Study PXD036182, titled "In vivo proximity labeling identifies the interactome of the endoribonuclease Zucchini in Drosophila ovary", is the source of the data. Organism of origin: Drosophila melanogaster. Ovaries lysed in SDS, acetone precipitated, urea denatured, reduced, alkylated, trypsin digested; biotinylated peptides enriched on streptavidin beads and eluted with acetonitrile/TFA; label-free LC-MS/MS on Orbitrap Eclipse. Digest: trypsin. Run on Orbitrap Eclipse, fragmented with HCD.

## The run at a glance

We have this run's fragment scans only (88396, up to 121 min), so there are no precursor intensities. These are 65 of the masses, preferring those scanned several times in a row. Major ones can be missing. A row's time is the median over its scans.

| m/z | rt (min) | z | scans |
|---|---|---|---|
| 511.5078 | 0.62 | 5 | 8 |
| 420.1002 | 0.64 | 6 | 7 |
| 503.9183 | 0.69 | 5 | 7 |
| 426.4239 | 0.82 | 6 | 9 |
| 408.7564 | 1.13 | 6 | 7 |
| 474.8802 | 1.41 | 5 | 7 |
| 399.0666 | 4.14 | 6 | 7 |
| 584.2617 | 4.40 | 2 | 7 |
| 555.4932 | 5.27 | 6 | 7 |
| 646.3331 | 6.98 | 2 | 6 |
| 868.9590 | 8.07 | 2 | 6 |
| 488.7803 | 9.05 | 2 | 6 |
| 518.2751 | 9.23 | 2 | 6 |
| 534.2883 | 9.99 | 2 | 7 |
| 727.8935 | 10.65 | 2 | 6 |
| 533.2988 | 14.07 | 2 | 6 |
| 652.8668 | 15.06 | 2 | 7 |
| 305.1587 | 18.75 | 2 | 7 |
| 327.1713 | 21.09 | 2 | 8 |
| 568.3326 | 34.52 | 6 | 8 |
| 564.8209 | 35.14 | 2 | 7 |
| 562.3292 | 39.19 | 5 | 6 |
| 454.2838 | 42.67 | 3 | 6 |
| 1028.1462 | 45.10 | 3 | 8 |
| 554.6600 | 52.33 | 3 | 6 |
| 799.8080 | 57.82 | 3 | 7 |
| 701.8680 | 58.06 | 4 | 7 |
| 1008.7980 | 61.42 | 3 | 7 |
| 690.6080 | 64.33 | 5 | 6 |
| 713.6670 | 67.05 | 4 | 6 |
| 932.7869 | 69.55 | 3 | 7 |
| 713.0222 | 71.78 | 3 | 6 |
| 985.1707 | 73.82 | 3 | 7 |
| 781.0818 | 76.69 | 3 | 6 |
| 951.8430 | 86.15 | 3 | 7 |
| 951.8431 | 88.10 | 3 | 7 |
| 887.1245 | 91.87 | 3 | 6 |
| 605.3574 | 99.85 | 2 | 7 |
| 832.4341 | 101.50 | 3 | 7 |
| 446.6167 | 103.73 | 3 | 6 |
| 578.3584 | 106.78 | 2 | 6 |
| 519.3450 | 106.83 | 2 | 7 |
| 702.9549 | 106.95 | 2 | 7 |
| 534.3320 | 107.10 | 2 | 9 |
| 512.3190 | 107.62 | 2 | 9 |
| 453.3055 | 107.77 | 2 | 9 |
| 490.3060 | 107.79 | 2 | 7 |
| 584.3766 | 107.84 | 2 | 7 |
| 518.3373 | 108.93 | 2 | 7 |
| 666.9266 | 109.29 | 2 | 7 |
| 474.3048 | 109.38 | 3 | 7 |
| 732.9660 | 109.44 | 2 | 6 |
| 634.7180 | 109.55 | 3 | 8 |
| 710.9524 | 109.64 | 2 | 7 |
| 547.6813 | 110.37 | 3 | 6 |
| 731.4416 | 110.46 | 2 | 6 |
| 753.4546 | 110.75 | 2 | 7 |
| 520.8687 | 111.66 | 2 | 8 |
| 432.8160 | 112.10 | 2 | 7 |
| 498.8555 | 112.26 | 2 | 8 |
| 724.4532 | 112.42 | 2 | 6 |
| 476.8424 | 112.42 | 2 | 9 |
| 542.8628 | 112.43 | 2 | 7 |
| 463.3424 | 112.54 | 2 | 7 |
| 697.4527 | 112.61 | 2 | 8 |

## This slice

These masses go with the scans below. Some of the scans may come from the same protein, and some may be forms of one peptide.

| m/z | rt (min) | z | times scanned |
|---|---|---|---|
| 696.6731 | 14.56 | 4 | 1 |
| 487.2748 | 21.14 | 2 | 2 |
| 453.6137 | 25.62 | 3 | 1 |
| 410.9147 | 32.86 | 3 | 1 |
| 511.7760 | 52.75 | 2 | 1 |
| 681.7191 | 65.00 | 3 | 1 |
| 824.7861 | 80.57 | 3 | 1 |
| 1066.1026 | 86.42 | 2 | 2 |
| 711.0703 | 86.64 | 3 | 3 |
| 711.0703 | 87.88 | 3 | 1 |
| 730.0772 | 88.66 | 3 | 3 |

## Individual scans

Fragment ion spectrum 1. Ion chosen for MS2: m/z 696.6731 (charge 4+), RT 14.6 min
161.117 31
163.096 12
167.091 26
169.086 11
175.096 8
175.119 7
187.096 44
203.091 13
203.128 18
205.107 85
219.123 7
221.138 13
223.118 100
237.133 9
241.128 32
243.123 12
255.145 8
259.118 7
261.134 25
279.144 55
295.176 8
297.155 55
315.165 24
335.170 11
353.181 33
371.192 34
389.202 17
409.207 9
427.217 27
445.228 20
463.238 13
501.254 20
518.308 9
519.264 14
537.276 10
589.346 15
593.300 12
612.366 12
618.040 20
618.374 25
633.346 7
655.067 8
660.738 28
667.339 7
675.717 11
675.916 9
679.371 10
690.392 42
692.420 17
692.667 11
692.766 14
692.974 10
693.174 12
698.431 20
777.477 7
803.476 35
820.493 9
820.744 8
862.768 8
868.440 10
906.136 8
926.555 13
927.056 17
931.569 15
Interpretation: no peptide assigned

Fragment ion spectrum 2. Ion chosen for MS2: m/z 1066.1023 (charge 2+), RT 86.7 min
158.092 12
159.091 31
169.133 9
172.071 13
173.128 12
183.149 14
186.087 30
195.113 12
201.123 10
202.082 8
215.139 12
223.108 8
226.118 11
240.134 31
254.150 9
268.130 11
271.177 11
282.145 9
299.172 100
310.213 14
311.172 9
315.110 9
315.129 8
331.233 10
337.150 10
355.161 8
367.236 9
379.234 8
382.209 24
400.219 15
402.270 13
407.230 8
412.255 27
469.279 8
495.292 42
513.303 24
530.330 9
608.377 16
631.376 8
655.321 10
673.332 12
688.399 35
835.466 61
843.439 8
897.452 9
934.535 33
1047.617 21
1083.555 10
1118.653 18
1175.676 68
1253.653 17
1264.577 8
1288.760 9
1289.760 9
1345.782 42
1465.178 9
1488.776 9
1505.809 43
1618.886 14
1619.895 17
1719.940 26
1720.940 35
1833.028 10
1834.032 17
Interpretation: NAIITLC(cam)GIGALVFGTQAAIK (secure)
Explained peaks:
* 331.233 = y3
* 402.270 = y4
* 530.330 = y5
* 631.376 = y6
* 688.399 = y7
* 835.466 = y8
* 934.535 = y9
* 1047.617 = y10
* 1118.653 = y11
* 1175.676 = y12
* 1288.760 = y13
* 1345.782 = y14
* 1505.809 = y15
* 1618.886 = y16
* 1719.940 = y17
* 1833.028 = y18
* 186.087 = b2
* 299.172 = b3
* 412.255 = b4
* 513.303 = b5
* 843.439 = b8
* 1488.776 = y15-NH3
* 282.145 = b3-NH3
* 495.292 = b5-H2O
* 608.377 = b6-H2O
* 158.092 = a2
* 271.177 = a3
* 215.139 = internal IT
* 1289.760 = y13 isotope
* 1619.895 = y16 isotope
* 1720.940 = y17 isotope
* 1834.032 = y18 isotope

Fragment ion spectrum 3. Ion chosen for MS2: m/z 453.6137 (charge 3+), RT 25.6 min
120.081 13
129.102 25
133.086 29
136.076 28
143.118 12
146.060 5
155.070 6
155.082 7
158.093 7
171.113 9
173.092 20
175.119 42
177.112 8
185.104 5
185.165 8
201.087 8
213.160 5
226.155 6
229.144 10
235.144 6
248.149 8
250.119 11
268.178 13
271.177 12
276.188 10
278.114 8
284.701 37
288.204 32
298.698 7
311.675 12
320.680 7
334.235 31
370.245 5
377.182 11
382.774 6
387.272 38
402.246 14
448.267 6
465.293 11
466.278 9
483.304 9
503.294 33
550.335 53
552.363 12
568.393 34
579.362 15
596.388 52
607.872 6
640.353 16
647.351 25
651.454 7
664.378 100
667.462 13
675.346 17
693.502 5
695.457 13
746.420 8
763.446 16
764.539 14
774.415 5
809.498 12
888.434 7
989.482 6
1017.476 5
Interpretation: KRPTLVNYVLR (secure)
Explained peaks:
* 175.119 = y1
* 288.204 = y2
* 387.272 = y3
* 550.335 = y4
* 664.378 = y5
* 763.446 = y6
* 483.304 = b4
* 596.388 = b5
* 298.698 = b5^2+
* 695.457 = b6
* 809.498 = b7
* 158.093 = y1-NH3
* 271.177 = y2-NH3
* 370.245 = y3-NH3
* 647.351 = y5-NH3
* 746.420 = y6-NH3
* 268.178 = b2-NH3
* 465.293 = b4-H2O
* 466.278 = b4-NH3
* 579.362 = b5-NH3
* 568.393 = a5
* 667.462 = a6
* 185.165 = internal LV-CO
* 213.160 = internal LV
* 250.119 = internal NY-CO
* 278.114 = internal NY
* 377.182 = internal VNY
* 136.076 = imm(Y)

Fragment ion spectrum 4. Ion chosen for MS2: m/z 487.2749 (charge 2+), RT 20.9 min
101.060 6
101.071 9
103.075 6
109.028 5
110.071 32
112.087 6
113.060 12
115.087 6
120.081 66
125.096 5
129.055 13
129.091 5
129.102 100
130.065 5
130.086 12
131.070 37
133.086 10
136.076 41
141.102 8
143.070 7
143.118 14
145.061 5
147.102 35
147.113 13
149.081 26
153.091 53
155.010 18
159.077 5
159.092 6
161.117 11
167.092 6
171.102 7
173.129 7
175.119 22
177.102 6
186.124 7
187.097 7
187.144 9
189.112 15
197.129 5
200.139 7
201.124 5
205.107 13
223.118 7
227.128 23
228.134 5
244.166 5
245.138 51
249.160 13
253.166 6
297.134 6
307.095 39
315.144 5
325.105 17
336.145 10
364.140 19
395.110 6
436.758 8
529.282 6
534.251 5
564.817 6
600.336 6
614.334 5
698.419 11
Interpretation: no confident match

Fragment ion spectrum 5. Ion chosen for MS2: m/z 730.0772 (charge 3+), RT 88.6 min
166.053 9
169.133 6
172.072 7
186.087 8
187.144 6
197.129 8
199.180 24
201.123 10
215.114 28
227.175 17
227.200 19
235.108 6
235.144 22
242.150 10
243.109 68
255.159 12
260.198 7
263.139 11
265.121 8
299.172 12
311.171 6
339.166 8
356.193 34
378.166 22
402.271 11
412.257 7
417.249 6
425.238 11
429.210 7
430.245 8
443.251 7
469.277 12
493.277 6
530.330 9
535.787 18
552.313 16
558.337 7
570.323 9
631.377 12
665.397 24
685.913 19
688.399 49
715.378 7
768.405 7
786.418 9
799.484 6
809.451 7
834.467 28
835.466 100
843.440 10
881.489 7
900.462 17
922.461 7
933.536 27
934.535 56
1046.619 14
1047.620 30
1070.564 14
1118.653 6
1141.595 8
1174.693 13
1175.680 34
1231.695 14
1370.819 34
Compared with scan 2, the neutral mass is about 57.02 Da heavier. Shared peaks include that scan's y5, y6, y7, y8, y9, y10, y11 and y12. Shifted by that mass: that scan's b2 to 243.109, b3 to 356.193, b4 to 469.277, b5 to 570.323, b8 to 900.462.
Interpretation: (cam)-NAIITLC(cam)GIGALVFGTQAAIK (probable)
Explained peaks:
* 260.198 = y2
* 402.271 = y4
* 530.330 = y5
* 631.377 = y6
* 688.399 = y7
* 835.466 = y8
* 934.535 = y9
* 1047.620 = y10
* 1118.653 = y11
* 1175.680 = y12
* 172.072 = b1
* 243.109 = b2
* 356.193 = b3
* 469.277 = b4
* 570.323 = b5
* 843.440 = b7
* 900.462 = b8
* 1070.564 = b10
* 1141.595 = b11
* 339.166 = b3-NH3
* 552.313 = b5-H2O
* 665.397 = b6-H2O
* 215.114 = a2
* 199.180 = internal II-CO
* 227.175 = internal II
* 242.150 = internal IGA
* 299.172 = internal GIGA
* 417.249 = internal LVFG

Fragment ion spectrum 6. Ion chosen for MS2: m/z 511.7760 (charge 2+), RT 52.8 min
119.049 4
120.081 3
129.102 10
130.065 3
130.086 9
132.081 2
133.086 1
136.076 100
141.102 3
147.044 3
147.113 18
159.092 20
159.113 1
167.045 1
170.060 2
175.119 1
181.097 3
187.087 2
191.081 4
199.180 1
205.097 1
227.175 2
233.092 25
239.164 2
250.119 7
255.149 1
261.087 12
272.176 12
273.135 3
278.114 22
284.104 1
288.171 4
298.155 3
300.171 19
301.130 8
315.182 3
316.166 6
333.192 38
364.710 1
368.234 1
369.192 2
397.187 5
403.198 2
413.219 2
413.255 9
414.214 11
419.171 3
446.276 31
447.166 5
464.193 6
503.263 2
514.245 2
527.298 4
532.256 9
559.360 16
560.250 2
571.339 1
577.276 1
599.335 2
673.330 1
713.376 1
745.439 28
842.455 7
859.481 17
Interpretation: YNWILWK (secure)
Explained peaks:
* 147.113 = y1
* 333.192 = y2
* 446.276 = y3
* 559.360 = y4
* 745.439 = y5
* 859.481 = y6
* 278.114 = b2
* 464.193 = b3
* 577.276 = b4
* 129.102 = y1-H2O
* 130.086 = y1-NH3
* 315.182 = y2-H2O
* 316.166 = y2-NH3
* 364.710 = y5-NH3^2+
* 842.455 = y6-NH3
* 261.087 = b2-NH3
* 447.166 = b3-NH3
* 560.250 = b4-NH3
* 673.330 = b5-NH3
* 250.119 = a2
* 503.263 = parent-NH3^2+
* 199.180 = internal IL-CO
* 227.175 = internal IL
* 272.176 = internal WI-CO
* 273.135 = internal NW-CO
* 300.171 = internal WI
* 301.130 = internal NW
* 413.255 = internal WIL
* 414.214 = internal NWI
* 527.298 = internal NWIL
* 599.335 = internal WILW
* 136.076 = imm(Y)
* 159.092 = imm(W)

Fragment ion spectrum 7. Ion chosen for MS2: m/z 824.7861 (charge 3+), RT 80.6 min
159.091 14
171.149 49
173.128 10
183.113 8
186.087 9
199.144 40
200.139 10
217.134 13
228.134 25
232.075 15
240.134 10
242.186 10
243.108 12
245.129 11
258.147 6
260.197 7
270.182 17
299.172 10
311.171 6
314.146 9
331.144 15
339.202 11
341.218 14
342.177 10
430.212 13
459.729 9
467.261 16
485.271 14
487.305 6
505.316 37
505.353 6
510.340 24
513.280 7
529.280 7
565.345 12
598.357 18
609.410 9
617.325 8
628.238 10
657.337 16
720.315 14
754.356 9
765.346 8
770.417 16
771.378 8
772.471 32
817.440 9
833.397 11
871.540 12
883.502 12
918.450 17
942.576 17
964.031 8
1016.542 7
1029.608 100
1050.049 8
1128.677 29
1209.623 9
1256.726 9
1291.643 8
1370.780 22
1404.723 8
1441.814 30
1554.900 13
Interpretation: VVAC(cam)VQNFIANQVSAVYVHLIK (secure)
Explained peaks:
* 260.197 = y2
* 510.340 = y4
* 609.410 = y5
* 772.471 = y6
* 871.540 = y7
* 942.576 = y8
* 1029.608 = y9
* 1128.677 = y10
* 1256.726 = y11
* 1370.780 = y12
* 1441.814 = y13
* 1554.900 = y14
* 199.144 = b2
* 270.182 = b3
* 430.212 = b4
* 529.280 = b5
* 657.337 = b6
* 771.378 = b7
* 918.450 = b8
* 964.031 = y17-NH3^2+
* 754.356 = b7-NH3
* 171.149 = a2
* 242.186 = a3
* 186.087 = internal AN
* 200.139 = internal VQ-CO
* 228.134 = internal VQ
* 232.075 = internal AC(cam)
* 240.134 = internal VSA-H2O
* 243.108 = internal QN
* 258.147 = internal VSA
* 299.172 = internal IAN
* 314.146 = internal ANQ
* 331.144 = internal VAC(cam)
* 342.177 = internal VQN
* 513.280 = internal YVHL

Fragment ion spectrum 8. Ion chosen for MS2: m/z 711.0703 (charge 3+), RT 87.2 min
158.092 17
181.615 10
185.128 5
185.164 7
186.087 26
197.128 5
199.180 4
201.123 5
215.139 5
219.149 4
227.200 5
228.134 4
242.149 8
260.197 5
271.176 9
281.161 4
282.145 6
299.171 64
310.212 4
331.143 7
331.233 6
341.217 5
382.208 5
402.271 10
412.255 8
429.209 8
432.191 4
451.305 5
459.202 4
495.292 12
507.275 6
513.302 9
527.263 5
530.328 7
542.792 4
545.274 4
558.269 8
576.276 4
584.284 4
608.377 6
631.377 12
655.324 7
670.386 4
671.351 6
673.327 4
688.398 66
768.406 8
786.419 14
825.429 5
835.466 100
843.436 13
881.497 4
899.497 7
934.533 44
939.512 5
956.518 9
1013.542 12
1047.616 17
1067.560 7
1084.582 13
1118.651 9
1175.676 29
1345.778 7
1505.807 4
Same neutral mass as scan 2, at another charge. The peaks in common include that scan's y7, y8, y9, y10, y11, y12, y14 and y15.
Interpretation: NAIITLC(cam)GIGALVFGTQAAIK (secure)
Explained peaks:
* 260.197 = y2
* 331.233 = y3
* 402.271 = y4
* 530.328 = y5
* 631.377 = y6
* 688.398 = y7
* 835.466 = y8
* 934.533 = y9
* 1047.616 = y10
* 1118.651 = y11
* 1175.676 = y12
* 1345.778 = y14
* 1505.807 = y15
* 186.087 = b2
* 299.171 = b3
* 412.255 = b4
* 513.302 = b5
* 786.419 = b7
* 843.436 = b8
* 956.518 = b9
* 1013.542 = b10
* 1084.582 = b11
* 670.386 = y7-H2O
* 281.161 = b3-H2O
* 282.145 = b3-NH3
* 495.292 = b5-H2O
* 608.377 = b6-H2O
* 768.406 = b7-H2O
* 825.429 = b8-H2O
* 1067.560 = b11-NH3
* 158.092 = a2
* 271.176 = a3
* 185.128 = internal AI
* 197.128 = internal IT-H2O
* 215.139 = internal IT
* 228.134 = internal GIG
* 242.149 = internal IGA
* 331.143 = internal LC(cam)G
* 341.217 = internal GALV
* 432.191 = internal TLC(cam)G

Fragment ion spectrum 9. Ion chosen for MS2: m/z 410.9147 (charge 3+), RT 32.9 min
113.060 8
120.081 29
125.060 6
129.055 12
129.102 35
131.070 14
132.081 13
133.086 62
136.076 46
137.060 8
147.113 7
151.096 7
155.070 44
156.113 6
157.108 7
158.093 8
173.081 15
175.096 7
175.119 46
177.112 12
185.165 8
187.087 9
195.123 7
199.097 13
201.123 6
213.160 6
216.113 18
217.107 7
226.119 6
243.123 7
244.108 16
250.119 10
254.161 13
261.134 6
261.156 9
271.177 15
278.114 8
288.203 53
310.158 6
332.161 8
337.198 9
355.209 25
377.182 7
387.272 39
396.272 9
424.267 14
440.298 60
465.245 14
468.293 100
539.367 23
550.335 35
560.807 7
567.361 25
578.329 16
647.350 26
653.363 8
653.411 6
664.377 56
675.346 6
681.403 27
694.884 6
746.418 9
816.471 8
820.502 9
Against scan 3, the neutral mass is about 128.10 Da lighter. Recurring here: scan 3's y1, y2, y3, y4 and y5. Moved by the same mass: that scan's b4 to 355.209 (b3 here), b5 to 468.293 (b4 here), b6 to 567.361 (b5 here), b7 to 681.403 (b6 here).
Interpretation: RPTLVNYVLR (secure)
Explained peaks:
* 175.119 = y1
* 288.203 = y2
* 387.272 = y3
* 550.335 = y4
* 664.377 = y5
* 254.161 = b2
* 355.209 = b3
* 468.293 = b4
* 567.361 = b5
* 681.403 = b6
* 157.108 = y1-H2O
* 158.093 = y1-NH3
* 271.177 = y2-NH3
* 647.350 = y5-NH3
* 746.418 = y6-NH3
* 337.198 = b3-H2O
* 440.298 = a4
* 539.367 = a5
* 653.411 = a6
* 185.165 = internal LV-CO
* 213.160 = internal LV
* 250.119 = internal NY-CO
* 278.114 = internal NY
* 377.182 = internal VNY
* 136.076 = imm(Y)

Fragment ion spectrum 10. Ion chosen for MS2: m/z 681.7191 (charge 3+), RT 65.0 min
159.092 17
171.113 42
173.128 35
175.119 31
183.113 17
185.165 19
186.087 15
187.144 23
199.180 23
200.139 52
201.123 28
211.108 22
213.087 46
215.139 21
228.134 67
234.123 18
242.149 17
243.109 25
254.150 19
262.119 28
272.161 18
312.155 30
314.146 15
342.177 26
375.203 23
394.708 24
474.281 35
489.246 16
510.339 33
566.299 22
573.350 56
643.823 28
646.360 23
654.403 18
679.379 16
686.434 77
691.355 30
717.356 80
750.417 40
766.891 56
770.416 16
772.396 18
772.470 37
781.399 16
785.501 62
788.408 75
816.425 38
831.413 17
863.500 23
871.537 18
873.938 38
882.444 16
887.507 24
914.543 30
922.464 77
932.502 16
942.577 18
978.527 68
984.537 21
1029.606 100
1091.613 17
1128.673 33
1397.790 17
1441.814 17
Against scan 7, the neutral mass is about 429.20 Da lighter. Recurring here: that scan's y4, y6, y7, y8, y9, y10 and y13. Shifted by that mass: that scan's b6 to 228.134 (b2 here), b7 to 342.177 (b3 here), b8 to 489.246 (b4 here).
Interpretation: VQNFIANQVSAVYVHLIK (secure)
Explained peaks:
* 187.144 = y3^2+
* 510.339 = y4
* 772.470 = y6
* 871.537 = y7
* 942.577 = y8
* 1029.606 = y9
* 1128.673 = y10
* 1441.814 = y13
* 228.134 = b2
* 342.177 = b3
* 489.246 = b4
* 211.108 = b2-NH3
* 200.139 = a2
* 314.146 = internal ANQ
* 375.203 = internal NFI

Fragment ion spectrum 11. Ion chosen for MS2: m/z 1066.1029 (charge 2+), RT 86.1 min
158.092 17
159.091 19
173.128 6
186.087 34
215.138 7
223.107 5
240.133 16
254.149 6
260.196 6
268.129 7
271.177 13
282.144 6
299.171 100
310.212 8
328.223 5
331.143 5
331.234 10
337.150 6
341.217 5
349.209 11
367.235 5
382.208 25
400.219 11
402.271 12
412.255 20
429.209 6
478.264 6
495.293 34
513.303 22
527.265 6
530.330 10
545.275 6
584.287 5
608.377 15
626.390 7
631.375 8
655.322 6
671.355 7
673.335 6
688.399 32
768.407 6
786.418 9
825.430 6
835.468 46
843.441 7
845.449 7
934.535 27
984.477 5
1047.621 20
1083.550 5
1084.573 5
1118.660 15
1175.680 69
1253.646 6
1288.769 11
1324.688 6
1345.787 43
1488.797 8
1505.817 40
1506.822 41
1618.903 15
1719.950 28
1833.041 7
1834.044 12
The same precursor as scan 2. Shared peaks include that scan's y11, y12, y13, y14, y15, y16, y17 and y18.
Interpretation: NAIITLC(cam)GIGALVFGTQAAIK (secure)
Explained peaks:
* 260.196 = y2
* 331.234 = y3
* 402.271 = y4
* 530.330 = y5
* 631.375 = y6
* 688.399 = y7
* 835.468 = y8
* 934.535 = y9
* 1047.621 = y10
* 1118.660 = y11
* 1175.680 = y12
* 1288.769 = y13
* 1345.787 = y14
* 1505.817 = y15
* 1618.903 = y16
* 1719.950 = y17
* 1833.041 = y18
* 186.087 = b2
* 299.171 = b3
* 412.255 = b4
* 513.303 = b5
* 626.390 = b6
* 786.418 = b7
* 843.441 = b8
* 1084.573 = b11
* 1488.797 = y15-NH3
* 282.144 = b3-NH3
* 495.293 = b5-H2O
* 608.377 = b6-H2O
* 768.407 = b7-H2O
* 825.430 = b8-H2O
* 158.092 = a2
* 271.177 = a3
* 215.138 = internal IT
* 310.212 = internal IIT-H2O
* 328.223 = internal IIT
* 331.143 = internal LC(cam)G
* 341.217 = internal GALV
* 1506.822 = y15 isotope
* 1834.044 = y18 isotope

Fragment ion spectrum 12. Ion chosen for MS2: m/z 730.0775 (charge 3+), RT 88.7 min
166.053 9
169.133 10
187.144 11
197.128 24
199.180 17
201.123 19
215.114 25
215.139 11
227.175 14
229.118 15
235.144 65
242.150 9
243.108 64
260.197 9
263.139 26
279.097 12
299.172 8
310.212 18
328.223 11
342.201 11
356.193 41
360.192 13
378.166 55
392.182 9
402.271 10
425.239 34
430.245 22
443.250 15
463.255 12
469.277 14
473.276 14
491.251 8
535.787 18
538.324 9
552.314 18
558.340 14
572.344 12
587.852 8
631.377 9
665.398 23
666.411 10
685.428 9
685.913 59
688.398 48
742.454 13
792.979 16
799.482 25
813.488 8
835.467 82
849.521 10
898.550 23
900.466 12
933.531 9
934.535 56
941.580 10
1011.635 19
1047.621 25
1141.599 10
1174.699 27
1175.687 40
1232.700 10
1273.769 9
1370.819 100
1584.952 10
The same precursor as scan 5 and at about the same time. Shared peaks include that scan's y2, y4, y6, y7, y8, y9, y10 and y12.
Interpretation: (cam)-NAIITLC(cam)GIGALVFGTQAAIK (favoured)
Explained peaks:
* 260.197 = y2
* 402.271 = y4
* 631.377 = y6
* 688.398 = y7
* 835.467 = y8
* 934.535 = y9
* 1047.621 = y10
* 1175.687 = y12
* 243.108 = b2
* 356.193 = b3
* 469.277 = b4
* 900.466 = b8
* 1141.599 = b11
* 552.314 = b5-H2O
* 665.398 = b6-H2O
* 215.114 = a2
* 242.150 = internal IGA
* 299.172 = internal GIGA
* 310.212 = internal IIT-H2O
* 328.223 = internal IIT

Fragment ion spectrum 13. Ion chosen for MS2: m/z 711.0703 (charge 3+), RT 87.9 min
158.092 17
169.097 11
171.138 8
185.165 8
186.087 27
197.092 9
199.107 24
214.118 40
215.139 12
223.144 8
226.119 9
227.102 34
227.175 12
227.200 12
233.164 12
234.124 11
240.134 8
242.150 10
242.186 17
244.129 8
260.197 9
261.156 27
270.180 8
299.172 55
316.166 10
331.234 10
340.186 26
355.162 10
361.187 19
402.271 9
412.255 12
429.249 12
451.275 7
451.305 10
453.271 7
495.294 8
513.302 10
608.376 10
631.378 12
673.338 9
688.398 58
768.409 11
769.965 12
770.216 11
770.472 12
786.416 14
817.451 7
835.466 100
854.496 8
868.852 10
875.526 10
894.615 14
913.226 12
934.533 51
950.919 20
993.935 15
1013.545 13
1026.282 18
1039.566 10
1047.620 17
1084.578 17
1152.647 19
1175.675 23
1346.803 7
Same precursor as scan 8. Shared peaks include scan 8's y3, y4, y6, y7, y8, y9, y10 and y12.
Interpretation: NAIITLC(cam)GIGALVFGTQAAIK (secure)
Explained peaks:
* 260.197 = y2
* 331.234 = y3
* 402.271 = y4
* 631.378 = y6
* 688.398 = y7
* 835.466 = y8
* 934.533 = y9
* 1047.620 = y10
* 1175.675 = y12
* 186.087 = b2
* 299.172 = b3
* 412.255 = b4
* 513.302 = b5
* 786.416 = b7
* 1013.545 = b10
* 1084.578 = b11
* 242.186 = y2-H2O
* 817.451 = y8-H2O
* 495.294 = b5-H2O
* 608.376 = b6-H2O
* 768.409 = b7-H2O
* 158.092 = a2
* 215.139 = internal IT
* 227.175 = internal II
* 242.150 = internal IGA

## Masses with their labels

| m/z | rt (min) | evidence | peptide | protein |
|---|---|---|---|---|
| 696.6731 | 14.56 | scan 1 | not assigned | - |
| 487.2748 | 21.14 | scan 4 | not assigned | - |
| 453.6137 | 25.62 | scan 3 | KRPTLVNYVLR | path |
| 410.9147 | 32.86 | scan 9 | RPTLVNYVLR | path |
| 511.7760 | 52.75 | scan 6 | YNWILWK | path |
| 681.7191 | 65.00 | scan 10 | VQNFIANQVSAVYVHLIK | isoleucine--tRNA ligase (C4XVL0) |
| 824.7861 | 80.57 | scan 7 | VVAC(cam)VQNFIANQVSAVYVHLIK | isoleucine--tRNA ligase (C4XVL0) |
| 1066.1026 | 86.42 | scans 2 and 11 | NAIITLC(cam)GIGALVFGTQAAIK | path |
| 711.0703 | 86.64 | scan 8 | NAIITLC(cam)GIGALVFGTQAAIK | path |
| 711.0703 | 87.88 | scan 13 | NAIITLC(cam)GIGALVFGTQAAIK | path |
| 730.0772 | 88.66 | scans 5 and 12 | (cam)-NAIITLC(cam)GIGALVFGTQAAIK | path |

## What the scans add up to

- Scans 2, 3, 5, 6, 8, 9, 11 and 13: 4 peptides of Proton-coupled amino acid transporter-like protein pathetic (path, Q9VT04). These scans cover residues 367-377 and 430-457 of its 471 residues. Scan 12 may belong here too.
- Scans 7 and 10: 2 peptides of isoleucine--tRNA ligase (CG5414-RA, C4XVL0). These scans cover residues 744-765 of its 946 residues.